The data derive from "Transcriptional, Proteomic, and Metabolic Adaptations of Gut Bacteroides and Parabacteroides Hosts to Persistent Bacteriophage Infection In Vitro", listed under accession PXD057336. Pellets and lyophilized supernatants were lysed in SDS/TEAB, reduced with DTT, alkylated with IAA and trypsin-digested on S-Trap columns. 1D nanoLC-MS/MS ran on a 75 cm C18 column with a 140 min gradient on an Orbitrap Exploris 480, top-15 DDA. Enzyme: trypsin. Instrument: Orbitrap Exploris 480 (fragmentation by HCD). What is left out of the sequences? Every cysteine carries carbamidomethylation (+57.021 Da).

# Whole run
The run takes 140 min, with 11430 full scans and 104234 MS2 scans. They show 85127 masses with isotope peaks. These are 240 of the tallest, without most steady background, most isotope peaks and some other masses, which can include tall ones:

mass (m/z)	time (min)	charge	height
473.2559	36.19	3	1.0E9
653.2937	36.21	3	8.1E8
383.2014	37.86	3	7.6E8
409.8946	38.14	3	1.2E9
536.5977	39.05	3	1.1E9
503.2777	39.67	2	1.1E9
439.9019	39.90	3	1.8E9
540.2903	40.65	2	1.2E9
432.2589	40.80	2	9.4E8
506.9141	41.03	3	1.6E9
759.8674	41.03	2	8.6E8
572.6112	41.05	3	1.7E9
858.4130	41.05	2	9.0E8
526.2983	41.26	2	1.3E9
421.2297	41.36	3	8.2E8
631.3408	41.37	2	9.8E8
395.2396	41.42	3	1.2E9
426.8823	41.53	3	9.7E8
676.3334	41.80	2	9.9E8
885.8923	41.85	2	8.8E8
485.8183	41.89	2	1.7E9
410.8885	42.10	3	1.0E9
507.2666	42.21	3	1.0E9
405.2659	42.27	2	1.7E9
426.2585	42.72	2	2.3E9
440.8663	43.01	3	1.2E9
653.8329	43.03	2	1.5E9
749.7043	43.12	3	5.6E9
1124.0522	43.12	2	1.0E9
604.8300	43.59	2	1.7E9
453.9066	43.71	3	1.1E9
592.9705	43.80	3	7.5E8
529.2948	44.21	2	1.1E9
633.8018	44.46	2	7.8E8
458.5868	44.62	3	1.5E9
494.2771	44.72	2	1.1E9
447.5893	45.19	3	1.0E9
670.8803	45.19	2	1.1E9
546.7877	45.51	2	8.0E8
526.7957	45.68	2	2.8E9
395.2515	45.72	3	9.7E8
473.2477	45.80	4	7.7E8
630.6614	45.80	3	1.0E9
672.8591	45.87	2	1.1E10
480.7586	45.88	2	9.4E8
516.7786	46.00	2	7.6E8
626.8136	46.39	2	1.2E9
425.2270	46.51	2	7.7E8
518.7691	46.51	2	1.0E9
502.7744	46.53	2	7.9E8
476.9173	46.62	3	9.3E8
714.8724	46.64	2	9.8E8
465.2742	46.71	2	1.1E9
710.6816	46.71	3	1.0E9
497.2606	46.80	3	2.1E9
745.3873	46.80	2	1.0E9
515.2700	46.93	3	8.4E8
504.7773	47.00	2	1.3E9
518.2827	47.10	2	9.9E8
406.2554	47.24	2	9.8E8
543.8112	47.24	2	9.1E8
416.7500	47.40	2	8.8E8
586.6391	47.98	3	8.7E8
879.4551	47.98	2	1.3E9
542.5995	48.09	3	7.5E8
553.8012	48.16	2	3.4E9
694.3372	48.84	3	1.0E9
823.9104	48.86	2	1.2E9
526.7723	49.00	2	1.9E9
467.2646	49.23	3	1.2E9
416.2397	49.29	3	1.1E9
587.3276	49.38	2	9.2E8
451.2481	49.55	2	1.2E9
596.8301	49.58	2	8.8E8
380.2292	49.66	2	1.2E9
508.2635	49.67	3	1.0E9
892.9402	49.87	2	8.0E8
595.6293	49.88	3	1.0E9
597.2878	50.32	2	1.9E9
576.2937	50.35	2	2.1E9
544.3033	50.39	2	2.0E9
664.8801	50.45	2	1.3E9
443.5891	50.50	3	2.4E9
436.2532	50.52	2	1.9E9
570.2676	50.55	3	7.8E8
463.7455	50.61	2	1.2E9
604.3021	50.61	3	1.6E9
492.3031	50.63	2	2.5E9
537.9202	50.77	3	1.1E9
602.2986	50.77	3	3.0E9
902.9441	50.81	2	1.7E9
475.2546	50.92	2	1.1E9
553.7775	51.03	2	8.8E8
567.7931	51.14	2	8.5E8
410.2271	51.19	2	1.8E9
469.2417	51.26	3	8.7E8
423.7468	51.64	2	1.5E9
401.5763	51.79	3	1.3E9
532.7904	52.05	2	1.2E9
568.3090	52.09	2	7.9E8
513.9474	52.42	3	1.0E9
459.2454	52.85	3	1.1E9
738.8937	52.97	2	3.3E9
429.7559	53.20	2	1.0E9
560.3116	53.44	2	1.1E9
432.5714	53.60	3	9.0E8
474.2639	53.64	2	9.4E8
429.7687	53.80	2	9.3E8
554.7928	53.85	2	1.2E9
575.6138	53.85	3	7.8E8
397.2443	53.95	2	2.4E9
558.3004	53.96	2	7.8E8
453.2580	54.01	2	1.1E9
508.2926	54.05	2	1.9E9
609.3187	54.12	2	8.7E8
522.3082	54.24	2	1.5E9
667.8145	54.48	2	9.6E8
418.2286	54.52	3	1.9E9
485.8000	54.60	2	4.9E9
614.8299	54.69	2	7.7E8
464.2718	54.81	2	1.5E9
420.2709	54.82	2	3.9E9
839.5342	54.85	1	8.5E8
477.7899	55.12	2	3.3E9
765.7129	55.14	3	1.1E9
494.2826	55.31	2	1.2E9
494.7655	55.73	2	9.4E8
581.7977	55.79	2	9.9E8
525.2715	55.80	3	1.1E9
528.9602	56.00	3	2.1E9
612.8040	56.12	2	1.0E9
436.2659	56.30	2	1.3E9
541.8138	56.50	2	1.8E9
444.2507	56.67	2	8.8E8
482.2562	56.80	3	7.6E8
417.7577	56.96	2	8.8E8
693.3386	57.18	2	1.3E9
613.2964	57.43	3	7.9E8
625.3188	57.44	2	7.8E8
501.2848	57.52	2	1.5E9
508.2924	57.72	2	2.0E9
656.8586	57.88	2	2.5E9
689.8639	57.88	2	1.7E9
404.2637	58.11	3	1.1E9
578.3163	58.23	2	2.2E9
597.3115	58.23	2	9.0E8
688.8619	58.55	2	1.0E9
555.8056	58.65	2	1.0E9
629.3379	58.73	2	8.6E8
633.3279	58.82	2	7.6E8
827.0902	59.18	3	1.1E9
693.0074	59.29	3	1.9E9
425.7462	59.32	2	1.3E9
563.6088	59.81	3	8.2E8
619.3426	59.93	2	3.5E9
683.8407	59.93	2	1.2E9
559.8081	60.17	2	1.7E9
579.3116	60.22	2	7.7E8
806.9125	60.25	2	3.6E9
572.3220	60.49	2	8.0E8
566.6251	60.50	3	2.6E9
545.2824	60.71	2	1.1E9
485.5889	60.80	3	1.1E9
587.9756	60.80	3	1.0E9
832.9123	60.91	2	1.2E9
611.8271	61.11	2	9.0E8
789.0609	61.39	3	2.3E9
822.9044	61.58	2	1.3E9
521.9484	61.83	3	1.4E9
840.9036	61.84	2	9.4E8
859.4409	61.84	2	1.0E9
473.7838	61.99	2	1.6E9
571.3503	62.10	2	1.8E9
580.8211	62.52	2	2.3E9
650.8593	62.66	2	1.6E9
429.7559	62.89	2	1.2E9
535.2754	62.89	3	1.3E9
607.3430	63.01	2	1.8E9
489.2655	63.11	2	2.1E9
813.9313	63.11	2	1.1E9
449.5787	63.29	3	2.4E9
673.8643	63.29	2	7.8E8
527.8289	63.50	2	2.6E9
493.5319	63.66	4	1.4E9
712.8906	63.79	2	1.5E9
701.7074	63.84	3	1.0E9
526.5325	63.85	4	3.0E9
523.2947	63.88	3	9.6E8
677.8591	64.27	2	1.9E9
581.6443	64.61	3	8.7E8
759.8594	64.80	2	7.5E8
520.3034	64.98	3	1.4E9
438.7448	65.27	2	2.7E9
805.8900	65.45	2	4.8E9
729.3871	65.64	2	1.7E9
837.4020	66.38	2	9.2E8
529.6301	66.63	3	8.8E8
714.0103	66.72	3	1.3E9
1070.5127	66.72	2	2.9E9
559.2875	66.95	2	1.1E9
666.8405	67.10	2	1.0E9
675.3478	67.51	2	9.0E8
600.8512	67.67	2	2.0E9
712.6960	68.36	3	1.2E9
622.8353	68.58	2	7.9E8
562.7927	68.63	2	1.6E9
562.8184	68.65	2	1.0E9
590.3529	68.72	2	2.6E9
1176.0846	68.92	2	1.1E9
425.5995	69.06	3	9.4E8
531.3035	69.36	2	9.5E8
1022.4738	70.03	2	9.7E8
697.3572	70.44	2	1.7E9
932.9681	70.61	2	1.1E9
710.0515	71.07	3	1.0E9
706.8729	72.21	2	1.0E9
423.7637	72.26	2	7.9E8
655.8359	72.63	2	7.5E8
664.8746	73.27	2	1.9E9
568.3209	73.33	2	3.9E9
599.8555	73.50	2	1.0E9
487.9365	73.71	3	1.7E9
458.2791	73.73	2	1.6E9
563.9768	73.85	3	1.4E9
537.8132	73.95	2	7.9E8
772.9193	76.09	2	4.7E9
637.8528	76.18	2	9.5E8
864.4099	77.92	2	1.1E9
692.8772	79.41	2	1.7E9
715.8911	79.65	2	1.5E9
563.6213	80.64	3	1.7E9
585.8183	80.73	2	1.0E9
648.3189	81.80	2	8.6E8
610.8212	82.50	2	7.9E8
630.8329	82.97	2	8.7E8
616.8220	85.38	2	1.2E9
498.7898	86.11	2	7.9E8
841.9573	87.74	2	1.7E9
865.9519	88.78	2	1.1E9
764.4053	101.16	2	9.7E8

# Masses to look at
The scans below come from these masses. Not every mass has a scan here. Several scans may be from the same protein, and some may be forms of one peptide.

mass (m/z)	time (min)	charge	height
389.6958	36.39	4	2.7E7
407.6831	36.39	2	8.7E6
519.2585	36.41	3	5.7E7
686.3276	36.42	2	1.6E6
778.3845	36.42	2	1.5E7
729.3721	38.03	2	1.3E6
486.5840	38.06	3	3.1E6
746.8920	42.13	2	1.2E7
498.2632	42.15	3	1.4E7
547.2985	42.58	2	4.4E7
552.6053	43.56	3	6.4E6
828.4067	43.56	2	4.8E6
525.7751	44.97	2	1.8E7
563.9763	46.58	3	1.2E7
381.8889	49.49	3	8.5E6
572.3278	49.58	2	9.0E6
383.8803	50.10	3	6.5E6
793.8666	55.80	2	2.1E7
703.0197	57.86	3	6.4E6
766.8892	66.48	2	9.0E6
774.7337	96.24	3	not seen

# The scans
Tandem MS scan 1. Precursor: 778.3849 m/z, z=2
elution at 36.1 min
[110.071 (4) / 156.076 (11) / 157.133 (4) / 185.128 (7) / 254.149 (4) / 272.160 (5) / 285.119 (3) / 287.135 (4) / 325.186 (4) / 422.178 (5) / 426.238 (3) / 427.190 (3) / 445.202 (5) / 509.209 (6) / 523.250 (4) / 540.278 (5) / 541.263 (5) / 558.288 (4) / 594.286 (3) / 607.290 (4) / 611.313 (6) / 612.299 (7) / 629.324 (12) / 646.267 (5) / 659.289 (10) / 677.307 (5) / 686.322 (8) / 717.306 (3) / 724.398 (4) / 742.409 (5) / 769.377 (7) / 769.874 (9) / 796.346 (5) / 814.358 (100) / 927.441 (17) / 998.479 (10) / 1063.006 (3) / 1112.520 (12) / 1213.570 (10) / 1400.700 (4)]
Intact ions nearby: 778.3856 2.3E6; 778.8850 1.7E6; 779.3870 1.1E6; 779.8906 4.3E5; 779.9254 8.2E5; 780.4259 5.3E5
What it could be:
* LASATNAIPAHSHEH, 99%
Fragment annotation:
[110.071 (4) "imm H" / 156.076 (11) "y1" / 157.133 (4) "a2" / 185.128 (7) "b2" / 254.149 (4) "b3-H2O" / 272.160 (5) "b3" / 285.119 (3) "y2" / 287.135 (4) "internal ATN" / 325.186 (4) "b4-H2O" / 422.178 (5) "y3" / 426.238 (3) "b5-H2O" / 427.190 (3) "unknown" / 445.202 (5) "unknown" / 509.209 (6) "y4" / 523.250 (4) "unknown" / 540.278 (5) "b6-H2O" / 541.263 (5) "b6-NH3" / 558.288 (4) "b6" / 594.286 (3) "unknown" / 607.290 (4) "y11++" / 611.313 (6) "b7-H2O" / 612.299 (7) "b7-NH3" / 629.324 (12) "b7" / 646.267 (5) "y5" / 659.289 (10) "internal PAHSHE" / 677.307 (5) "unknown" / 686.322 (8) "y13++" / 717.306 (3) "y6" / 724.398 (4) "b8-H2O" / 742.409 (5) "b8" / 769.377 (7) "precursor-H2O++" / 769.874 (9) "precursor-NH3++" / 796.346 (5) "y7-H2O" / 814.358 (100) "y7" / 927.441 (17) "y8" / 998.479 (10) "y9" / 1063.006 (3) "unknown" / 1112.520 (12) "y10" / 1213.570 (10) "y11" / 1400.700 (4) "b14"]

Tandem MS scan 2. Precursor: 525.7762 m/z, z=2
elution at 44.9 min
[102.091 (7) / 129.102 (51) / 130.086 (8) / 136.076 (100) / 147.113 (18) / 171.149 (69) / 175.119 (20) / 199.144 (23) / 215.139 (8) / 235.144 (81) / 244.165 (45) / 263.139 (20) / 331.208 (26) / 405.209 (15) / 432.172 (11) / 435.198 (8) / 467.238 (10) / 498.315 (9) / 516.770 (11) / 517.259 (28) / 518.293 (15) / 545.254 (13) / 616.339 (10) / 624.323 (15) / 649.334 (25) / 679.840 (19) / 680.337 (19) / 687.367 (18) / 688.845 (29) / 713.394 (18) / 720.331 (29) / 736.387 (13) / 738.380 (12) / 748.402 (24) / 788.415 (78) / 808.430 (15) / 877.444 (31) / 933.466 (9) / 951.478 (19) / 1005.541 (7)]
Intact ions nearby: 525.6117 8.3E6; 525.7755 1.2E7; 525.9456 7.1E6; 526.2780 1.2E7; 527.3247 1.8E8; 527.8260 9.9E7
What it could be:
* VYTTDNIPK, 90%
Fragment annotation:
[102.091 (7) "unknown" / 129.102 (51) "y1-H2O" / 130.086 (8) "y1-NH3" / 136.076 (100) "imm Y" / 147.113 (18) "y1" / 171.149 (69) "unknown" / 175.119 (20) "unknown" / 199.144 (23) "unknown" / 215.139 (8) "unknown" / 235.144 (81) "a2" / 244.165 (45) "y2" / 263.139 (20) "b2" / 331.208 (26) "unknown" / 405.209 (15) "unknown" / 432.172 (11) "internal TTDN" / 435.198 (8) "unknown" / 467.238 (10) "y8-H2O++" / 498.315 (9) "unknown" / 516.770 (11) "precursor-H2O++" / 517.259 (28) "precursor-NH3++" / 518.293 (15) "unknown" / 545.254 (13) "unknown" / 616.339 (10) "unknown" / 624.323 (15) "unknown" / 649.334 (25) "unknown" / 679.840 (19) "unknown" / 680.337 (19) "unknown" / 687.367 (18) "y6" / 688.845 (29) "unknown" / 713.394 (18) "unknown" / 720.331 (29) "unknown" / 736.387 (13) "unknown" / 738.380 (12) "unknown" / 748.402 (24) "unknown" / 788.415 (78) "y7" / 808.430 (15) "unknown" / 877.444 (31) "unknown" / 933.466 (9) "y8-H2O" / 951.478 (19) "y8" / 1005.541 (7) "unknown"]
Apparently also in the isolation window: VVEAGNKEVMITER, 3+, precursor 525.61. Ions: 175.119: y1, 199.144: b2, 405.209: y3, 518.293: y4, 649.334: y5, 748.402: y6, 877.444: y7, 1005.541: y8

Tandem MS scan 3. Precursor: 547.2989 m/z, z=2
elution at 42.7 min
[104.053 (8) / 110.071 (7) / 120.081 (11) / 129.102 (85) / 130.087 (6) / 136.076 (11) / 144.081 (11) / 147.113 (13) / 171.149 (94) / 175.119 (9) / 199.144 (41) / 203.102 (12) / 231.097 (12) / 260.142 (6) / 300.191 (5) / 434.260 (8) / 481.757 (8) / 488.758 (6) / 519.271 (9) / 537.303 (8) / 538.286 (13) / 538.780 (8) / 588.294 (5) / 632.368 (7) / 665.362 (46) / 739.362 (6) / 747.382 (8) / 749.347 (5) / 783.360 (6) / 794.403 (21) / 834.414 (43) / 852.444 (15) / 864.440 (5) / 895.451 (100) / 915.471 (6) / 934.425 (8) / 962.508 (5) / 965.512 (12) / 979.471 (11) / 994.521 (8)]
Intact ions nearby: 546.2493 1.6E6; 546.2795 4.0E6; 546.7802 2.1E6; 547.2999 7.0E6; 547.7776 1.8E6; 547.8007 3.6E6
What it could be:
* VVTEGAYQVK, 99%
Fragment annotation:
[104.053 (8) "unknown" / 110.071 (7) "unknown" / 120.081 (11) "unknown" / 129.102 (85) "y1-H2O" / 130.087 (6) "y1-NH3" / 136.076 (11) "imm Y" / 144.081 (11) "unknown" / 147.113 (13) "y1" / 171.149 (94) "a2" / 175.119 (9) "unknown" / 199.144 (41) "b2" / 203.102 (12) "internal TE-CO" / 231.097 (12) "internal TE" / 260.142 (6) "unknown" / 300.191 (5) "b3" / 434.260 (8) "unknown" / 481.757 (8) "unknown" / 488.758 (6) "y9-H2O++" / 519.271 (9) "unknown" / 537.303 (8) "y4" / 538.286 (13) "unknown" / 538.780 (8) "precursor-NH3++" / 588.294 (5) "unknown" / 632.368 (7) "unknown" / 665.362 (46) "y6" / 739.362 (6) "unknown" / 747.382 (8) "unknown" / 749.347 (5) "unknown" / 783.360 (6) "unknown" / 794.403 (21) "y7" / 834.414 (43) "unknown" / 852.444 (15) "unknown" / 864.440 (5) "unknown" / 895.451 (100) "y8" / 915.471 (6) "unknown" / 934.425 (8) "unknown" / 962.508 (5) "unknown" / 965.512 (12) "unknown" / 979.471 (11) "unknown" / 994.521 (8) "y9"]
Apparently also in the isolation window: MKSDLLACR, 2+, precursor 547.27. Ions: 175.119: y1, 260.142: b2, 519.271: y4, 747.382: y6, 834.414: y7, 962.508: y8

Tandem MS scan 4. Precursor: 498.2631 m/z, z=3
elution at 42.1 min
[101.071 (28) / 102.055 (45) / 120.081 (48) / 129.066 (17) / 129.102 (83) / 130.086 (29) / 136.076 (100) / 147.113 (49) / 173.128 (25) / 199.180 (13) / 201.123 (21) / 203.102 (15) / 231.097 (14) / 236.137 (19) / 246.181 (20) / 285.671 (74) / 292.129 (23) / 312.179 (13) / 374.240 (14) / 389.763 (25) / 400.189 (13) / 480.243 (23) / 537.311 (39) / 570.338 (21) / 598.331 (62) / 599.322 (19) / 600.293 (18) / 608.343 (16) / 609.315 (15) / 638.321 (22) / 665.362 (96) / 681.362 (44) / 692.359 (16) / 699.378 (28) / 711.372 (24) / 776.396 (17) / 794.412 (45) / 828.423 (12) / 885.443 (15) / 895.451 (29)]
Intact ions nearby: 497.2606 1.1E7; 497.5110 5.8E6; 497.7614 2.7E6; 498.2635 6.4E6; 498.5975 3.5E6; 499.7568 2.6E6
Compared with scan 3, this peptide measures about 399.18 Da heavier. Shared peaks include scan 3's y1, y6, y7 and y8. Shifted by that mass: scan 3's b2 to 598.331 (b6 here), b3 to 699.378 (b7 here).
What it could be:
* AGDRVVTEGAYQVK, 99%
Fragment annotation:
[101.071 (28) "a2" / 102.055 (45) "imm E" / 120.081 (48) "unknown" / 129.066 (17) "b2" / 129.102 (83) "y1-H2O" / 130.086 (29) "y1-NH3" / 136.076 (100) "imm Y" / 147.113 (49) "y1" / 173.128 (25) "internal VT-CO" / 199.180 (13) "unknown" / 201.123 (21) "internal VT" / 203.102 (15) "internal TE-CO" / 231.097 (14) "internal TE" / 236.137 (19) "unknown" / 246.181 (20) "y2" / 285.671 (74) "unknown" / 292.129 (23) "internal YQ" / 312.179 (13) "unknown" / 374.240 (14) "y3" / 389.763 (25) "unknown" / 400.189 (13) "unknown" / 480.243 (23) "unknown" / 537.311 (39) "unknown" / 570.338 (21) "a6" / 598.331 (62) "b6" / 599.322 (19) "unknown" / 600.293 (18) "unknown" / 608.343 (16) "y5" / 609.315 (15) "unknown" / 638.321 (22) "unknown" / 665.362 (96) "y6" / 681.362 (44) "b7-H2O" / 692.359 (16) "unknown" / 699.378 (28) "b7" / 711.372 (24) "y13++" / 776.396 (17) "y7-H2O" / 794.412 (45) "y7" / 828.423 (12) "b8" / 885.443 (15) "b9" / 895.451 (29) "y8"]

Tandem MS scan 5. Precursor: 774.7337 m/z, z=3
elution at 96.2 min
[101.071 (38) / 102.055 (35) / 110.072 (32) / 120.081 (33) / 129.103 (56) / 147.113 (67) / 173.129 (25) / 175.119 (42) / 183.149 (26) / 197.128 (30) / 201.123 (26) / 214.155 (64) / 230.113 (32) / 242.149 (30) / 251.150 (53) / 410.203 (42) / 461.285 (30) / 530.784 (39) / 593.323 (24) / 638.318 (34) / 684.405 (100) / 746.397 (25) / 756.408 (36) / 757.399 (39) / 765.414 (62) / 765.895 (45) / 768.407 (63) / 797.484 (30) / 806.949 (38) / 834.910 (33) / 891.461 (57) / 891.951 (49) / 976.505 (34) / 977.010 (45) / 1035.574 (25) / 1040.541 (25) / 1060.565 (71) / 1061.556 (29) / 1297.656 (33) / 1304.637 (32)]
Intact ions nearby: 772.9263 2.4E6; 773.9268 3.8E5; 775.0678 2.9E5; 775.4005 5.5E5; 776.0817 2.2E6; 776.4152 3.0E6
What it could be: unknown

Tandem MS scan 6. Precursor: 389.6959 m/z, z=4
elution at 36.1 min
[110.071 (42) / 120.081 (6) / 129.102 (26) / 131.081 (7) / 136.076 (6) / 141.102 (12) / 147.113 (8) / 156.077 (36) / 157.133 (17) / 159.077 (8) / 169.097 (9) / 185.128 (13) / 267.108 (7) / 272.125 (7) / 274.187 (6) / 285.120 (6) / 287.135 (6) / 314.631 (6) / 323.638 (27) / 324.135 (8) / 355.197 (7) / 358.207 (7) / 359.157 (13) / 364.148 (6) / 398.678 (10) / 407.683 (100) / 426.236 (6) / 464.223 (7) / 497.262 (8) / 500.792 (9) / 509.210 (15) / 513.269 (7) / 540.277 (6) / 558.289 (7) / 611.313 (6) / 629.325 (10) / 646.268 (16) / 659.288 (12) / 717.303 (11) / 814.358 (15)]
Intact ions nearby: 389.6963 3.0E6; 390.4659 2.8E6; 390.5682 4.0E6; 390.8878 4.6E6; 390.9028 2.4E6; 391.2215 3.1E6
Same neutral mass as scan 1, at another charge and at about the same time. The peaks in common include that scan's b6, b7, y1, y2, y4, y5, y6 and y7.
What it could be:
* LASATNAIPAHSHEH, 99%
Fragment annotation:
[110.071 (42) "imm H" / 120.081 (6) "unknown" / 129.102 (26) "unknown" / 131.081 (7) "internal AS-CO" / 136.076 (6) "unknown" / 141.102 (12) "internal PA-CO" / 147.113 (8) "unknown" / 156.077 (36) "y1" / 157.133 (17) "a2" / 159.077 (8) "internal AS" / 169.097 (9) "internal PA" / 185.128 (13) "b2" / 267.108 (7) "y2-H2O" / 272.125 (7) "y7+++" / 274.187 (6) "unknown" / 285.120 (6) "y2" / 287.135 (6) "internal ATN" / 314.631 (6) "y5-H2O++" / 323.638 (27) "y5++" / 324.135 (8) "unknown" / 355.197 (7) "unknown" / 358.207 (7) "unknown" / 359.157 (13) "y6++" / 364.148 (6) "unknown" / 398.678 (10) "y7-H2O++" / 407.683 (100) "y7++" / 426.236 (6) "b5-H2O" / 464.223 (7) "y8++" / 497.262 (8) "unknown" / 500.792 (9) "unknown" / 509.210 (15) "y4" / 513.269 (7) "unknown" / 540.277 (6) "b6-H2O" / 558.289 (7) "b6" / 611.313 (6) "b7-H2O" / 629.325 (10) "b7" / 646.268 (16) "y5" / 659.288 (12) "internal PAHSHE" / 717.303 (11) "y6" / 814.358 (15) "y7"]

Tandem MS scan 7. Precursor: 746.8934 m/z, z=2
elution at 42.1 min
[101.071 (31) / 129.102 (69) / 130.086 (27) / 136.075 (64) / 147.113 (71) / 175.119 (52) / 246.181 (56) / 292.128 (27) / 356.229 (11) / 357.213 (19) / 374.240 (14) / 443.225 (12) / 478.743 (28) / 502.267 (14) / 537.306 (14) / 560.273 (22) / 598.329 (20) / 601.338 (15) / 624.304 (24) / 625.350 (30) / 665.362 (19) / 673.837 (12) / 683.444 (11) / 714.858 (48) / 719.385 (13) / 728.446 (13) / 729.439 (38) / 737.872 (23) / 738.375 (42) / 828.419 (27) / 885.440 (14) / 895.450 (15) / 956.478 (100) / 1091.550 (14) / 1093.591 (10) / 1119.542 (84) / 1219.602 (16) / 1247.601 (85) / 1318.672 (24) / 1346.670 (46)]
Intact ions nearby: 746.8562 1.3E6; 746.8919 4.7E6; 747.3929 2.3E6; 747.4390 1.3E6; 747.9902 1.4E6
The same neutral mass as scan 4, in a different charge state and at about the same time. Shared peaks include scan 4's b6, b8, b9, y1, y2, y3, y6 and y8.
What it could be:
* AGDRVVTEGAYQVK, 99%
Fragment annotation:
[101.071 (31) "a2" / 129.102 (69) "y1-H2O" / 130.086 (27) "y1-NH3" / 136.075 (64) "imm Y" / 147.113 (71) "y1" / 175.119 (52) "unknown" / 246.181 (56) "y2" / 292.128 (27) "internal YQ" / 356.229 (11) "y3-H2O" / 357.213 (19) "y3-NH3" / 374.240 (14) "y3" / 443.225 (12) "b9++" / 478.743 (28) "b10++" / 502.267 (14) "unknown" / 537.306 (14) "y4" / 560.273 (22) "b11++" / 598.329 (20) "b6" / 601.338 (15) "unknown" / 624.304 (24) "b12++" / 625.350 (30) "y11++" / 665.362 (19) "y6" / 673.837 (12) "b13++" / 683.444 (11) "unknown" / 714.858 (48) "unknown" / 719.385 (13) "unknown" / 728.446 (13) "unknown" / 729.439 (38) "unknown" / 737.872 (23) "unknown" / 738.375 (42) "precursor-NH3++" / 828.419 (27) "b8" / 885.440 (14) "b9" / 895.450 (15) "y8" / 956.478 (100) "b10" / 1091.550 (14) "a11" / 1093.591 (10) "y10" / 1119.542 (84) "b11" / 1219.602 (16) "a12" / 1247.601 (85) "b12" / 1318.672 (24) "a13" / 1346.670 (46) "b13"]

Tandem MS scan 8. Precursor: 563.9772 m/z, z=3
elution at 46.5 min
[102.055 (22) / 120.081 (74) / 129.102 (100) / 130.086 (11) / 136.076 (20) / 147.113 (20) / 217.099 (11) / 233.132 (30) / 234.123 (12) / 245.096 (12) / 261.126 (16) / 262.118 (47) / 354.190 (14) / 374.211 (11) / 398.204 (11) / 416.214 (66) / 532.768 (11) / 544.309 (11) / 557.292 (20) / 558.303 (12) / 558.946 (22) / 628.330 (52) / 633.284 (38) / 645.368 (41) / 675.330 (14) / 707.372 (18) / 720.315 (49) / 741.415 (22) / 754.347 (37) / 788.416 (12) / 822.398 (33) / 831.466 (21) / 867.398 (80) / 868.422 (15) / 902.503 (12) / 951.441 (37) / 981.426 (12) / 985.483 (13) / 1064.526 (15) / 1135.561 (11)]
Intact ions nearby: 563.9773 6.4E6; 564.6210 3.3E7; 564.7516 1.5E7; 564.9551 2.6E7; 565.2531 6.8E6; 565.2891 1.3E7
What it could be:
* KSDVTGSIASVGGDKLR, 90%
Fragment annotation:
[102.055 (22) "unknown" / 120.081 (74) "unknown" / 129.102 (100) "unknown" / 130.086 (11) "unknown" / 136.076 (20) "unknown" / 147.113 (20) "unknown" / 217.099 (11) "unknown" / 233.132 (30) "unknown" / 234.123 (12) "unknown" / 245.096 (12) "unknown" / 261.126 (16) "unknown" / 262.118 (47) "unknown" / 354.190 (14) "unknown" / 374.211 (11) "unknown" / 398.204 (11) "unknown" / 416.214 (66) "unknown" / 532.768 (11) "unknown" / 544.309 (11) "unknown" / 557.292 (20) "unknown" / 558.303 (12) "precursor-NH3+++" / 558.946 (22) "unknown" / 628.330 (52) "unknown" / 633.284 (38) "unknown" / 645.368 (41) "y6" / 675.330 (14) "b7" / 707.372 (18) "unknown" / 720.315 (49) "unknown" / 741.415 (22) "unknown" / 754.347 (37) "unknown" / 788.416 (12) "b8" / 822.398 (33) "unknown" / 831.466 (21) "y8" / 867.398 (80) "unknown" / 868.422 (15) "unknown" / 902.503 (12) "y9" / 951.441 (37) "unknown" / 981.426 (12) "unknown" / 985.483 (13) "unknown" / 1064.526 (15) "unknown" / 1135.561 (11) "unknown"]
Apparently also in the isolation window: KAEDIALEDYKPGDK, 3+, precursor 564.62. Ions: 147.113: y1, 416.214: y4, 544.309: y5, 557.292: b5, 628.330: b6, 707.372: y6, 741.415: b7, 822.398: y7, 951.441: y8, 985.483: b9, 1064.526: y9, 1135.561: y10

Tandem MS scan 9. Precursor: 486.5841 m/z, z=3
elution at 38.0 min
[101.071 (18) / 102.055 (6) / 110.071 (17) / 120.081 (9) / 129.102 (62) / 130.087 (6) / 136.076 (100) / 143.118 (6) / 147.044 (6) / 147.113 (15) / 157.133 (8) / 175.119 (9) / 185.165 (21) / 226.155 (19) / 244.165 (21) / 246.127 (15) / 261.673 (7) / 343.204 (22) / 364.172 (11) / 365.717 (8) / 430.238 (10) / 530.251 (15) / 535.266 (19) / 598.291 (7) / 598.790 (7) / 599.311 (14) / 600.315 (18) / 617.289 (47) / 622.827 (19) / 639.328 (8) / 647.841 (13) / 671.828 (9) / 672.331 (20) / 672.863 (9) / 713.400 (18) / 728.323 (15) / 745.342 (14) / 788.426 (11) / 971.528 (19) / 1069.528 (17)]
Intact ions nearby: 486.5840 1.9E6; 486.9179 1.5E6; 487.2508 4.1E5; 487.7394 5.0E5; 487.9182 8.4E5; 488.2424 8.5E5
What it could be:
* YPKPGGIQSGDNPK, 99%
Fragment annotation:
[101.071 (18) "imm Q" / 102.055 (6) "unknown" / 110.071 (17) "unknown" / 120.081 (9) "unknown" / 129.102 (62) "y1-H2O" / 130.087 (6) "y1-NH3" / 136.076 (100) "imm Y" / 143.118 (6) "unknown" / 147.044 (6) "unknown" / 147.113 (15) "y1" / 157.133 (8) "unknown" / 175.119 (9) "unknown" / 185.165 (21) "unknown" / 226.155 (19) "y2-H2O" / 244.165 (21) "y2" / 246.127 (15) "unknown" / 261.673 (7) "unknown" / 343.204 (22) "unknown" / 364.172 (11) "y7-H2O++" / 365.717 (8) "unknown" / 430.238 (10) "unknown" / 530.251 (15) "y5" / 535.266 (19) "y11++" / 598.291 (7) "unknown" / 598.790 (7) "b12-H2O++" / 599.311 (14) "y12++" / 600.315 (18) "b6" / 617.289 (47) "y6" / 622.827 (19) "unknown" / 639.328 (8) "y13-NH3++" / 647.841 (13) "y13++" / 671.828 (9) "unknown" / 672.331 (20) "unknown" / 672.863 (9) "unknown" / 713.400 (18) "b7" / 728.323 (15) "y7-NH3" / 745.342 (14) "y7" / 788.426 (11) "unknown" / 971.528 (19) "unknown" / 1069.528 (17) "y11"]

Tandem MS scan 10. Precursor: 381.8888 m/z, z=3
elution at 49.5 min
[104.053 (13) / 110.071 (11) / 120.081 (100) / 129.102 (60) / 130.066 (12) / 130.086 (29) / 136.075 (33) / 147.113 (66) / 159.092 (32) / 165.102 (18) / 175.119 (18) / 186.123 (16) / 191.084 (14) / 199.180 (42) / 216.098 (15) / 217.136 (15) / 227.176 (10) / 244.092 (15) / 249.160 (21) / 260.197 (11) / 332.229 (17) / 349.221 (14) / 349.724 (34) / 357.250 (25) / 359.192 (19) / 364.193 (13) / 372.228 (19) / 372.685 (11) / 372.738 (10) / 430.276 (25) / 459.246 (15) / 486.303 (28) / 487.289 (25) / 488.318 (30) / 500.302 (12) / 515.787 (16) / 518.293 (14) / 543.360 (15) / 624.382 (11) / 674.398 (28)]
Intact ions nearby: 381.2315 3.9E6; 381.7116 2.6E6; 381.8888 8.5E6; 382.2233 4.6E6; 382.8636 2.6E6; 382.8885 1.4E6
What it could be:
* LLNEWGVGKK, 99%
Fragment annotation:
[104.053 (13) "unknown" / 110.071 (11) "unknown" / 120.081 (100) "unknown" / 129.102 (60) "y1-H2O" / 130.066 (12) "unknown" / 130.086 (29) "y1-NH3" / 136.075 (33) "unknown" / 147.113 (66) "y1" / 159.092 (32) "imm W" / 165.102 (18) "unknown" / 175.119 (18) "unknown" / 186.123 (16) "unknown" / 191.084 (14) "unknown" / 199.180 (42) "a2" / 216.098 (15) "unknown" / 217.136 (15) "unknown" / 227.176 (10) "b2" / 244.092 (15) "unknown" / 249.160 (21) "unknown" / 260.197 (11) "unknown" / 332.229 (17) "y3" / 349.221 (14) "unknown" / 349.724 (34) "unknown" / 357.250 (25) "unknown" / 359.192 (19) "unknown" / 364.193 (13) "unknown" / 372.228 (19) "unknown" / 372.685 (11) "unknown" / 372.738 (10) "unknown" / 430.276 (25) "unknown" / 459.246 (15) "y8++" / 486.303 (28) "unknown" / 487.289 (25) "unknown" / 488.318 (30) "y5" / 500.302 (12) "unknown" / 515.787 (16) "y9++" / 518.293 (14) "unknown" / 543.360 (15) "unknown" / 624.382 (11) "unknown" / 674.398 (28) "y6"]

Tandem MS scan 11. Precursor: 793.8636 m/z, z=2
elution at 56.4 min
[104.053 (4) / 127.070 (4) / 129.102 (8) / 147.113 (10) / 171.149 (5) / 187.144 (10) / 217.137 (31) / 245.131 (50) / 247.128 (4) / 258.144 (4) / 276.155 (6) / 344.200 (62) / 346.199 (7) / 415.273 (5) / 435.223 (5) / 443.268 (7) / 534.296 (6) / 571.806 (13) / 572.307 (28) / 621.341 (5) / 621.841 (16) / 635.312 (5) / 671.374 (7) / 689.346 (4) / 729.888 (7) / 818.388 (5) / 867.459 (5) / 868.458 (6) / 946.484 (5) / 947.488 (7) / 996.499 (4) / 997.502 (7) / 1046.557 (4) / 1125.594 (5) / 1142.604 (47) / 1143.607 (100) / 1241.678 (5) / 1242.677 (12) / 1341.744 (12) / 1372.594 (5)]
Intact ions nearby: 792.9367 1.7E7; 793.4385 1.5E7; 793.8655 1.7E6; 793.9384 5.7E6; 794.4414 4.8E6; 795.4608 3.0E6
What it could be:
* TIGSANFCTPYNNK, 60%
* other, 40%
Fragment annotation:
[104.053 (4) "unknown" / 127.070 (4) "unknown" / 129.102 (8) "y1-H2O" / 147.113 (10) "y1" / 171.149 (5) "unknown" / 187.144 (10) "a2" / 217.137 (31) "unknown" / 245.131 (50) "unknown" / 247.128 (4) "unknown" / 258.144 (4) "unknown" / 276.155 (6) "unknown" / 344.200 (62) "unknown" / 346.199 (7) "unknown" / 415.273 (5) "unknown" / 435.223 (5) "unknown" / 443.268 (7) "unknown" / 534.296 (6) "unknown" / 571.806 (13) "unknown" / 572.307 (28) "unknown" / 621.341 (5) "unknown" / 621.841 (16) "unknown" / 635.312 (5) "y5" / 671.374 (7) "unknown" / 689.346 (4) "unknown" / 729.888 (7) "unknown" / 818.388 (5) "unknown" / 867.459 (5) "unknown" / 868.458 (6) "unknown" / 946.484 (5) "unknown" / 947.488 (7) "unknown" / 996.499 (4) "unknown" / 997.502 (7) "unknown" / 1046.557 (4) "unknown" / 1125.594 (5) "unknown" / 1142.604 (47) "unknown" / 1143.607 (100) "unknown" / 1241.678 (5) "unknown" / 1242.677 (12) "unknown" / 1341.744 (12) "unknown" / 1372.594 (5) "y12"]
Apparently also in the isolation window: MIVVPVKEGENIEK, 2+, precursor 792.94. Ions: 245.131: b2, 276.155: y2, 344.200: b3, 443.268: b4, 689.346: y6, 818.388: y7, 946.484: y8, 1142.604: y10, 1241.678: y11

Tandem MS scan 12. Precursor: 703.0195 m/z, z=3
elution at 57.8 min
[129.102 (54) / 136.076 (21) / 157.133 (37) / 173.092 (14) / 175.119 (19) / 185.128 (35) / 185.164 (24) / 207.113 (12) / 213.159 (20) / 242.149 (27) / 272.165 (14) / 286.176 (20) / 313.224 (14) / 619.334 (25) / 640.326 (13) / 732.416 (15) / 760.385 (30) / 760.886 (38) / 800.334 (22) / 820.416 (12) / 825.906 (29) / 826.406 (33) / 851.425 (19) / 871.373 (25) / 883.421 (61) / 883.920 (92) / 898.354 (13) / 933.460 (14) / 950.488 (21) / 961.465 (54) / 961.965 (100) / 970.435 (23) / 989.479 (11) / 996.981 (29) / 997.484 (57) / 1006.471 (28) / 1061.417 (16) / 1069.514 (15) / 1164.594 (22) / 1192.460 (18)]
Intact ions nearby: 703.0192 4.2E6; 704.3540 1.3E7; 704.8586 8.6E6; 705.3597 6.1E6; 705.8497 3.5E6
What it could be:
* IAGVDMSQTSSRPGATMQIR via the M+1 peak, 90%
Fragment annotation:
[129.102 (54) "unknown" / 136.076 (21) "unknown" / 157.133 (37) "a2" / 173.092 (14) "unknown" / 175.119 (19) "y1" / 185.128 (35) "b2" / 185.164 (24) "unknown" / 207.113 (12) "unknown" / 213.159 (20) "unknown" / 242.149 (27) "b3" / 272.165 (14) "unknown" / 286.176 (20) "unknown" / 313.224 (14) "unknown" / 619.334 (25) "unknown" / 640.326 (13) "unknown" / 732.416 (15) "unknown" / 760.385 (30) "y14++" / 760.886 (38) "y14++ isotope" / 800.334 (22) "unknown" / 820.416 (12) "unknown" / 825.906 (29) "y15++" / 826.406 (33) "y15++ isotope" / 851.425 (19) "unknown" / 871.373 (25) "unknown" / 883.421 (61) "y16++" / 883.920 (92) "y16++ isotope" / 898.354 (13) "unknown" / 933.460 (14) "unknown" / 950.488 (21) "unknown" / 961.465 (54) "y18++" / 961.965 (100) "y18++ isotope" / 970.435 (23) "unknown" / 989.479 (11) "unknown" / 996.981 (29) "y19++" / 997.484 (57) "y19++ isotope" / 1006.471 (28) "unknown" / 1061.417 (16) "unknown" / 1069.514 (15) "unknown" / 1164.594 (22) "unknown" / 1192.460 (18) "unknown"]

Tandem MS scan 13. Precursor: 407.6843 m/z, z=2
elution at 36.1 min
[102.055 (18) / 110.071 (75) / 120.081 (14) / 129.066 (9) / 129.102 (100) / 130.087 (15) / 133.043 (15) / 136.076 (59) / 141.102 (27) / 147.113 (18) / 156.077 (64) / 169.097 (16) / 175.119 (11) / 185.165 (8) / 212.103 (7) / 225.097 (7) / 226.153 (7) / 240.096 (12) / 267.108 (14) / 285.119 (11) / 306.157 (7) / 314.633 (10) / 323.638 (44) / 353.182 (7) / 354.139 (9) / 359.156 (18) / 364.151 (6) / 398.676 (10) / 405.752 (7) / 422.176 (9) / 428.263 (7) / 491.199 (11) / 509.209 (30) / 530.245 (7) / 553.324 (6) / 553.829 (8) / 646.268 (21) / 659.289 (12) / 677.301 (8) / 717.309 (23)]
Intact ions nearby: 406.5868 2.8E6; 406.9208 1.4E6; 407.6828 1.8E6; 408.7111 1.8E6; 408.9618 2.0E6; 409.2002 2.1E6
Compared with scan 6, this peptide measures about 741.40 Da lighter. The two peak together, so the shorter may have broken off the longer in the ion source. Shared peaks include that scan's y1, y2, y4, y5, y5++, y6 and y6++.
What it could be:
* PAHSHEH, 99%
Fragment annotation:
[102.055 (18) "imm E" / 110.071 (75) "imm H" / 120.081 (14) "unknown" / 129.066 (9) "unknown" / 129.102 (100) "unknown" / 130.087 (15) "unknown" / 133.043 (15) "unknown" / 136.076 (59) "unknown" / 141.102 (27) "a2" / 147.113 (18) "unknown" / 156.077 (64) "y1" / 169.097 (16) "b2" / 175.119 (11) "unknown" / 185.165 (8) "unknown" / 212.103 (7) "unknown" / 225.097 (7) "internal HS" / 226.153 (7) "unknown" / 240.096 (12) "unknown" / 267.108 (14) "y2-H2O" / 285.119 (11) "y2" / 306.157 (7) "b3" / 314.633 (10) "y5-H2O++" / 323.638 (44) "y5++" / 353.182 (7) "unknown" / 354.139 (9) "internal SHE" / 359.156 (18) "y6++" / 364.151 (6) "unknown" / 398.676 (10) "precursor-H2O++" / 405.752 (7) "unknown" / 422.176 (9) "y3" / 428.263 (7) "unknown" / 491.199 (11) "y4-H2O" / 509.209 (30) "y4" / 530.245 (7) "b5" / 553.324 (6) "unknown" / 553.829 (8) "unknown" / 646.268 (21) "y5" / 659.289 (12) "b6" / 677.301 (8) "unknown" / 717.309 (23) "y6"]

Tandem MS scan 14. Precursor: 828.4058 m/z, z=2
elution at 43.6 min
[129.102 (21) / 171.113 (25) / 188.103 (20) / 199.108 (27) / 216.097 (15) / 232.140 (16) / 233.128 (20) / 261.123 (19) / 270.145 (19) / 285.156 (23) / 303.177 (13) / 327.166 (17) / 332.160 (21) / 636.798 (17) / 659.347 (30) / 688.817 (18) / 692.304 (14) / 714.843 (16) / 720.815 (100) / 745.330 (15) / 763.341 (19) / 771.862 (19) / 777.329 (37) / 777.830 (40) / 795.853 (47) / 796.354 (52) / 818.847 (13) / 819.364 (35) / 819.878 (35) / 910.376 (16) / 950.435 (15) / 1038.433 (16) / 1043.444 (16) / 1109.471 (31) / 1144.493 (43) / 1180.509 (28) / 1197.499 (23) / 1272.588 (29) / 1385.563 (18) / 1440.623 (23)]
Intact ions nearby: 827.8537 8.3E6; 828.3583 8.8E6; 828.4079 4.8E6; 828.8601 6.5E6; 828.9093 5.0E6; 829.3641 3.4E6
What it could be:
* INGVKTEDVTYTCR, 90%
Fragment annotation:
[129.102 (21) "unknown" / 171.113 (25) "unknown" / 188.103 (20) "unknown" / 199.108 (27) "unknown" / 216.097 (15) "unknown" / 232.140 (16) "unknown" / 233.128 (20) "unknown" / 261.123 (19) "unknown" / 270.145 (19) "unknown" / 285.156 (23) "b3" / 303.177 (13) "unknown" / 327.166 (17) "unknown" / 332.160 (21) "unknown" / 636.798 (17) "y10++" / 659.347 (30) "unknown" / 688.817 (18) "unknown" / 692.304 (14) "unknown" / 714.843 (16) "y12++" / 720.815 (100) "unknown" / 745.330 (15) "unknown" / 763.341 (19) "unknown" / 771.862 (19) "y13++" / 777.329 (37) "unknown" / 777.830 (40) "unknown" / 795.853 (47) "unknown" / 796.354 (52) "unknown" / 818.847 (13) "unknown" / 819.364 (35) "unknown" / 819.878 (35) "unknown" / 910.376 (16) "unknown" / 950.435 (15) "unknown" / 1038.433 (16) "unknown" / 1043.444 (16) "y8" / 1109.471 (31) "unknown" / 1144.493 (43) "y9" / 1180.509 (28) "unknown" / 1197.499 (23) "unknown" / 1272.588 (29) "y10" / 1385.563 (18) "unknown" / 1440.623 (23) "unknown"]
Apparently also in the isolation window: NTPYAAQM(ox)AAQDCAK, 2+, precursor 828.36. Ions: 216.097: b2, 692.304: y6, 763.341: y7, 910.376: y8, 1038.433: y9, 1109.471: y10, 1180.509: y11, 1440.623: y13

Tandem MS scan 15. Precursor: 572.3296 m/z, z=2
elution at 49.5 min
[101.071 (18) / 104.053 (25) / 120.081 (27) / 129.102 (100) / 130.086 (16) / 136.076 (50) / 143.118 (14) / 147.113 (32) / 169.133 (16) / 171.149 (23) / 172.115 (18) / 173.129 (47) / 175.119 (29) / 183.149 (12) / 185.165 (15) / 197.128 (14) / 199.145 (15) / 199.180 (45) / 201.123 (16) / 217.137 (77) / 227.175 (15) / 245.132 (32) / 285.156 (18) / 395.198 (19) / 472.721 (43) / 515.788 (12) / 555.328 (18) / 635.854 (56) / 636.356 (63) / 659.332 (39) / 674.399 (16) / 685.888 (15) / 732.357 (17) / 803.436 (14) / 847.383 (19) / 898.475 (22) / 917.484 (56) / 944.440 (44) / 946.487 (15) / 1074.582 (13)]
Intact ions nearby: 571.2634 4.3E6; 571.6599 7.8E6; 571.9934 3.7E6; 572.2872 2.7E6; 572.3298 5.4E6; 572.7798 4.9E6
Same neutral mass as scan 10, at another charge and at about the same time. Shared peaks include scan 10's b2, y1, y6 and y9++.
What it could be:
* LLNEWGVGKK, 99%
Fragment annotation:
[101.071 (18) "unknown" / 104.053 (25) "unknown" / 120.081 (27) "unknown" / 129.102 (100) "y1-H2O" / 130.086 (16) "y1-NH3" / 136.076 (50) "unknown" / 143.118 (14) "unknown" / 147.113 (32) "y1" / 169.133 (16) "unknown" / 171.149 (23) "unknown" / 172.115 (18) "unknown" / 173.129 (47) "unknown" / 175.119 (29) "unknown" / 183.149 (12) "unknown" / 185.165 (15) "unknown" / 197.128 (14) "unknown" / 199.145 (15) "unknown" / 199.180 (45) "a2" / 201.123 (16) "unknown" / 217.137 (77) "unknown" / 227.175 (15) "b2" / 245.132 (32) "unknown" / 285.156 (18) "unknown" / 395.198 (19) "unknown" / 472.721 (43) "unknown" / 515.788 (12) "y9++" / 555.328 (18) "unknown" / 635.854 (56) "unknown" / 636.356 (63) "unknown" / 659.332 (39) "unknown" / 674.399 (16) "y6" / 685.888 (15) "unknown" / 732.357 (17) "unknown" / 803.436 (14) "y7" / 847.383 (19) "unknown" / 898.475 (22) "unknown" / 917.484 (56) "y8" / 944.440 (44) "unknown" / 946.487 (15) "unknown" / 1074.582 (13) "unknown"]

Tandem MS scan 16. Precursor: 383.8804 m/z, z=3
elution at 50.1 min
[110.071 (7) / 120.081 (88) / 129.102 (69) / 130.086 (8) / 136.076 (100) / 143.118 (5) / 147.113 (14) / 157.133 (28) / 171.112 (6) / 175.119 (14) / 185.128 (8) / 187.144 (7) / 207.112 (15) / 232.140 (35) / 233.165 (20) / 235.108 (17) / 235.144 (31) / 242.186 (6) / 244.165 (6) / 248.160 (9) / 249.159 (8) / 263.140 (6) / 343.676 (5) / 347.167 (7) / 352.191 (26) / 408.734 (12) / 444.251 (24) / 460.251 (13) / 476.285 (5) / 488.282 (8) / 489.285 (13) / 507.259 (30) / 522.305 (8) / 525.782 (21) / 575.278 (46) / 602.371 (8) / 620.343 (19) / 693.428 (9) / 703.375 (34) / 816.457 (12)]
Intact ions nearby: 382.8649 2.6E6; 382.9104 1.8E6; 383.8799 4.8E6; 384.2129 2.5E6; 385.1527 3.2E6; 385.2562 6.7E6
What it could be:
* VYALKDLDGR, 99%
Fragment annotation:
[110.071 (7) "unknown" / 120.081 (88) "unknown" / 129.102 (69) "unknown" / 130.086 (8) "unknown" / 136.076 (100) "imm Y" / 143.118 (5) "unknown" / 147.113 (14) "unknown" / 157.133 (28) "internal AL-CO" / 171.112 (6) "unknown" / 175.119 (14) "y1" / 185.128 (8) "internal AL" / 187.144 (7) "unknown" / 207.112 (15) "internal YA-CO" / 232.140 (35) "y2" / 233.165 (20) "unknown" / 235.108 (17) "internal YA" / 235.144 (31) "a2" / 242.186 (6) "internal LK" / 244.165 (6) "unknown" / 248.160 (9) "unknown" / 249.159 (8) "unknown" / 263.140 (6) "b2" / 343.676 (5) "y6-NH3++" / 347.167 (7) "y3" / 352.191 (26) "y6++" / 408.734 (12) "y7++" / 444.251 (24) "y8++" / 460.251 (13) "y4" / 476.285 (5) "internal YALK" / 488.282 (8) "unknown" / 489.285 (13) "unknown" / 507.259 (30) "unknown" / 522.305 (8) "unknown" / 525.782 (21) "y9++" / 575.278 (46) "y5" / 602.371 (8) "unknown" / 620.343 (19) "unknown" / 693.428 (9) "unknown" / 703.375 (34) "y6" / 816.457 (12) "y7"]

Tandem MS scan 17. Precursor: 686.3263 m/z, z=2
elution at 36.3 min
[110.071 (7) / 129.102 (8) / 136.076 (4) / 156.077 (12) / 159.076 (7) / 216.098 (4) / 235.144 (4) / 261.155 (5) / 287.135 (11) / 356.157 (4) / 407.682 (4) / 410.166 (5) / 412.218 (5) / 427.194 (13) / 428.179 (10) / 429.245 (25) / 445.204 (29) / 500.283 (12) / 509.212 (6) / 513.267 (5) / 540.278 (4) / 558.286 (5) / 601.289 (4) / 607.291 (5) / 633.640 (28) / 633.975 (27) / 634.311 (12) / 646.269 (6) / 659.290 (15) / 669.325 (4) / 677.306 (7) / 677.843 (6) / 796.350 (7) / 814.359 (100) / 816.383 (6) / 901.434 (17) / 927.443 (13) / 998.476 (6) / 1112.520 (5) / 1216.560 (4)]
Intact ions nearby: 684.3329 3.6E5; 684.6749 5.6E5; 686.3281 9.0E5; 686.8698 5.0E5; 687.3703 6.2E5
Compared with scan 6, the neutral mass is about 184.12 Da lighter. The two peak together, so the shorter may have broken off the longer in the ion source. Recurring here: that scan's y1, y4, y5, y7 and y7++. Shifted by that mass: scan 6's b7 to 445.204 (b5 here).
What it could be:
* SATNAIPAHSHEH, 99%
Fragment annotation:
[110.071 (7) "imm H" / 129.102 (8) "unknown" / 136.076 (4) "unknown" / 156.077 (12) "y1" / 159.076 (7) "b2" / 216.098 (4) "internal TN" / 235.144 (4) "unknown" / 261.155 (5) "unknown" / 287.135 (11) "internal ATN" / 356.157 (4) "b4-H2O" / 407.682 (4) "y7++" / 410.166 (5) "unknown" / 412.218 (5) "unknown" / 427.194 (13) "b5-H2O" / 428.179 (10) "b5-NH3" / 429.245 (25) "unknown" / 445.204 (29) "b5" / 500.283 (12) "unknown" / 509.212 (6) "y4" / 513.267 (5) "unknown" / 540.278 (4) "b6-H2O" / 558.286 (5) "b6" / 601.289 (4) "unknown" / 607.291 (5) "y11++" / 633.640 (28) "unknown" / 633.975 (27) "unknown" / 634.311 (12) "unknown" / 646.269 (6) "y5" / 659.290 (15) "internal PAHSHE" / 669.325 (4) "unknown" / 677.306 (7) "unknown" / 677.843 (6) "unknown" / 796.350 (7) "y7-H2O" / 814.359 (100) "y7" / 816.383 (6) "unknown" / 901.434 (17) "unknown" / 927.443 (13) "y8" / 998.476 (6) "y9" / 1112.520 (5) "y10" / 1216.560 (4) "b12"]

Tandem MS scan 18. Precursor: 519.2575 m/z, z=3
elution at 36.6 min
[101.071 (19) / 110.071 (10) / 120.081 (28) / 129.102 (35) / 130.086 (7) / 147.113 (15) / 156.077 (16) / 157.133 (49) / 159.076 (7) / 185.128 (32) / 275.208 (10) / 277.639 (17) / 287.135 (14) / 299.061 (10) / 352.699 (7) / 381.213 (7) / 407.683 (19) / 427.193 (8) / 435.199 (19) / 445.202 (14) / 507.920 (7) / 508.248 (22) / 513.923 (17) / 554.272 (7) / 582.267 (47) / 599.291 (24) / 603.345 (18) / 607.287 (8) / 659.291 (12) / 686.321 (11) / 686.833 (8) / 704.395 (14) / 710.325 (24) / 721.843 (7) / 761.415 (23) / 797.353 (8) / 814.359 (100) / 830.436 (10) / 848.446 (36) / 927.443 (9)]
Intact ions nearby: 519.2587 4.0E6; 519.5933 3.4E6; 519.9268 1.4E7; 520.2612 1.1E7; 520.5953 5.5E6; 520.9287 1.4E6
The same neutral mass as scan 6, in a different charge state and at about the same time. The peaks in common include that scan's b2, y1, y7 and y7++.
What it could be:
* LASATNAIPAHSHEH, 90%
Fragment annotation:
[101.071 (19) "unknown" / 110.071 (10) "imm H" / 120.081 (28) "unknown" / 129.102 (35) "unknown" / 130.086 (7) "unknown" / 147.113 (15) "unknown" / 156.077 (16) "y1" / 157.133 (49) "a2" / 159.076 (7) "unknown" / 185.128 (32) "b2" / 275.208 (10) "unknown" / 277.639 (17) "unknown" / 287.135 (14) "internal ATN" / 299.061 (10) "unknown" / 352.699 (7) "unknown" / 381.213 (7) "unknown" / 407.683 (19) "y7++" / 427.193 (8) "unknown" / 435.199 (19) "unknown" / 445.202 (14) "unknown" / 507.920 (7) "unknown" / 508.248 (22) "unknown" / 513.923 (17) "unknown" / 554.272 (7) "unknown" / 582.267 (47) "unknown" / 599.291 (24) "unknown" / 603.345 (18) "unknown" / 607.287 (8) "y11++" / 659.291 (12) "internal PAHSHE" / 686.321 (11) "y13++" / 686.833 (8) "unknown" / 704.395 (14) "unknown" / 710.325 (24) "unknown" / 721.843 (7) "y14++" / 761.415 (23) "unknown" / 797.353 (8) "unknown" / 814.359 (100) "y7" / 830.436 (10) "unknown" / 848.446 (36) "unknown" / 927.443 (9) "y8"]
Apparently also in the isolation window: DRYFQSGTNDVKK, 3+, precursor 519.93. Ions: 147.113: y1, 275.208: y2, 435.199: b3, 582.267: b4, 603.345: y5, 704.395: y6, 710.325: b5, 761.415: y7, 797.353: b6, 848.446: y8

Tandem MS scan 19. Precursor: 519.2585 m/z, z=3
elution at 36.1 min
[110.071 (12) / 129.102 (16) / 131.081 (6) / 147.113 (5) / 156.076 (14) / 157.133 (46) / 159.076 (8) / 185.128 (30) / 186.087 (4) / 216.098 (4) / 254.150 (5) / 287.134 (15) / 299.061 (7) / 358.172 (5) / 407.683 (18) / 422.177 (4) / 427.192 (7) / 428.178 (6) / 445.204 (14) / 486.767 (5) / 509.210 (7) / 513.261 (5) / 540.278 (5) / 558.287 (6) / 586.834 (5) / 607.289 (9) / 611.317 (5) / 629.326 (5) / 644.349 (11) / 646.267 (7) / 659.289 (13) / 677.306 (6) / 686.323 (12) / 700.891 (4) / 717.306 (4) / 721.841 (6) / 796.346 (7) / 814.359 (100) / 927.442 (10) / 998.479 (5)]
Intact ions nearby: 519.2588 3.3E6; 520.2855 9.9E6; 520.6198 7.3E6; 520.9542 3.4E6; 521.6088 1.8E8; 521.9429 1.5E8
Same neutral mass as scan 6, at another charge and at about the same time. The peaks in common include scan 6's b6, b7, y1, y4, y5, y6, y7 and y7++.
What it could be:
* LASATNAIPAHSHEH, 99%
Fragment annotation:
[110.071 (12) "imm H" / 129.102 (16) "unknown" / 131.081 (6) "internal AS-CO" / 147.113 (5) "unknown" / 156.076 (14) "y1" / 157.133 (46) "a2" / 159.076 (8) "internal AS" / 185.128 (30) "b2" / 186.087 (4) "internal NA" / 216.098 (4) "internal TN" / 254.150 (5) "b3-H2O" / 287.134 (15) "internal ATN" / 299.061 (7) "unknown" / 358.172 (5) "internal ATNA" / 407.683 (18) "y7++" / 422.177 (4) "y3" / 427.192 (7) "unknown" / 428.178 (6) "unknown" / 445.204 (14) "unknown" / 486.767 (5) "unknown" / 509.210 (7) "y4" / 513.261 (5) "unknown" / 540.278 (5) "b6-H2O" / 558.287 (6) "b6" / 586.834 (5) "unknown" / 607.289 (9) "y11++" / 611.317 (5) "b7-H2O" / 629.326 (5) "b7" / 644.349 (11) "unknown" / 646.267 (7) "y5" / 659.289 (13) "internal PAHSHE" / 677.306 (6) "unknown" / 686.323 (12) "y13++" / 700.891 (4) "unknown" / 717.306 (4) "y6" / 721.841 (6) "y14++" / 796.346 (7) "y7-H2O" / 814.359 (100) "y7" / 927.442 (10) "y8" / 998.479 (5) "y9"]

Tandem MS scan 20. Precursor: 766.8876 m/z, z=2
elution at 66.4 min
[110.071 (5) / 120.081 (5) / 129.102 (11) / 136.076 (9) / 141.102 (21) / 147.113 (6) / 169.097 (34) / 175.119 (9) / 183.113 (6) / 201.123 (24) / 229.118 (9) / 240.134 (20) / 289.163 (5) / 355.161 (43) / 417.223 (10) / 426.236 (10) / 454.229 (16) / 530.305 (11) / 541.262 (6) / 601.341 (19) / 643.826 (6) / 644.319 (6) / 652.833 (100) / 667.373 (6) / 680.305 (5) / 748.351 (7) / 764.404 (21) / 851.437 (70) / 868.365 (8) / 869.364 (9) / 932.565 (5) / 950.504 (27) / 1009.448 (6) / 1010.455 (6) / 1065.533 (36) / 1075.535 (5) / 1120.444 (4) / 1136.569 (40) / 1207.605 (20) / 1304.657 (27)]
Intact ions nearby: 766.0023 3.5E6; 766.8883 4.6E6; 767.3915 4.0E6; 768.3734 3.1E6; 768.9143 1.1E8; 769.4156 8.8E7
What it could be:
* EVPAADVSYALQNR, 99%
Fragment annotation:
[110.071 (5) "unknown" / 120.081 (5) "unknown" / 129.102 (11) "unknown" / 136.076 (9) "imm Y" / 141.102 (21) "internal PA-CO" / 147.113 (6) "unknown" / 169.097 (34) "internal PA" / 175.119 (9) "y1" / 183.113 (6) "unknown" / 201.123 (24) "a2" / 229.118 (9) "b2" / 240.134 (20) "internal PAA" / 289.163 (5) "y2" / 355.161 (43) "internal PAAD" / 417.223 (10) "y3" / 426.236 (10) "unknown" / 454.229 (16) "internal PAADV" / 530.305 (11) "y4" / 541.262 (6) "internal PAADVS" / 601.341 (19) "y5" / 643.826 (6) "y12-H2O++" / 644.319 (6) "y12-NH3++" / 652.833 (100) "y12++" / 667.373 (6) "unknown" / 680.305 (5) "unknown" / 748.351 (7) "unknown" / 764.404 (21) "y6" / 851.437 (70) "y7" / 868.365 (8) "unknown" / 869.364 (9) "unknown" / 932.565 (5) "unknown" / 950.504 (27) "y8" / 1009.448 (6) "unknown" / 1010.455 (6) "unknown" / 1065.533 (36) "y9" / 1075.535 (5) "unknown" / 1120.444 (4) "unknown" / 1136.569 (40) "y10" / 1207.605 (20) "y11" / 1304.657 (27) "y12"]

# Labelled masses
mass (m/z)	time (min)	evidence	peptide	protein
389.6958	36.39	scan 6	LASATNAIPAHSHEH	Efflux RND transporter periplasmic adaptor subunit (A0A414LGD1)
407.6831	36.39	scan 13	PAHSHEH	Efflux RND transporter periplasmic adaptor subunit (A0A414LGD1)
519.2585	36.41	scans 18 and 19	LASATNAIPAHSHEH	Efflux RND transporter periplasmic adaptor subunit (A0A414LGD1)
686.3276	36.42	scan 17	SATNAIPAHSHEH	Efflux RND transporter periplasmic adaptor subunit (A0A414LGD1)
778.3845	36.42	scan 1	LASATNAIPAHSHEH	Efflux RND transporter periplasmic adaptor subunit (A0A414LGD1)
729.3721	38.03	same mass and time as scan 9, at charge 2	YPKPGGIQSGDNPK	TonB-dependent Receptor Plug Domain protein (A0A6N2X2N5)
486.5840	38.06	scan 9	YPKPGGIQSGDNPK	TonB-dependent Receptor Plug Domain protein (A0A6N2X2N5)
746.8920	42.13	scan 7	AGDRVVTEGAYQVK	Efflux RND transporter periplasmic adaptor subunit (A0A414LGD1)
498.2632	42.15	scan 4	AGDRVVTEGAYQVK	Efflux RND transporter periplasmic adaptor subunit (A0A414LGD1)
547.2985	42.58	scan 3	VVTEGAYQVK	Efflux RND transporter periplasmic adaptor subunit (A0A414LGD1)
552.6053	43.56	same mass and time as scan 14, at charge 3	INGVKTEDVTYTCR	TPM domain-containing protein (A0A414LBP9)
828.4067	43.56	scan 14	INGVKTEDVTYTCR	TPM domain-containing protein (A0A414LBP9)
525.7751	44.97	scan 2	VYTTDNIPK	TPM domain-containing protein (A0A414LBP9)
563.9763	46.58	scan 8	KSDVTGSIASVGGDKLR	TonB-dependent Receptor Plug Domain protein (A0A6N2X2N5)
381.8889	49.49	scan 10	LLNEWGVGKK	TPM domain-containing protein (A0A414LBP9)
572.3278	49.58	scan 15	LLNEWGVGKK	TPM domain-containing protein (A0A414LBP9)
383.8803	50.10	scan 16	VYALKDLDGR	Efflux RND transporter periplasmic adaptor subunit (A0A414LGD1)
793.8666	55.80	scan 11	TIGSANFCTPYNNK (uncertain)	Efflux RND transporter periplasmic adaptor subunit (A0A414LGD1), if the peptide is right
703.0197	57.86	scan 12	IAGVDMSQTSSRPGATMQIR via the M+1 peak	TonB-dependent Receptor Plug Domain protein (A0A6N2X2N5)
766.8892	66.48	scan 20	EVPAADVSYALQNR	TonB-dependent Receptor Plug Domain protein (A0A6N2X2N5)
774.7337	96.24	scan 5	unknown	-

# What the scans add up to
- Scans 1, 3, 4, 6, 7, 13, 16, 17, 18 and 19: 6 peptides of Efflux RND transporter periplasmic adaptor subunit (DW712_06465, A0A414LGD1, Bacteroides intestinalis). These scans cover residues 281-290 and 385-413 of its 413 residues. Scan 11 may belong here too.
- Scans 2, 10, 14 and 15: 3 peptides of TPM domain-containing protein (DW712_10505, A0A414LBP9, Bacteroides intestinalis). These scans cover residues 22-30, 90-99 and 228-241 of its 301 residues.
- Scans 8, 9, 12 and 20: 4 peptides of TonB-dependent Receptor Plug Domain protein (BILFYP9_04112, A0A6N2X2N5, Bacteroides intestinalis). These scans cover residues 137-187 and 923-936 of its 1038 residues.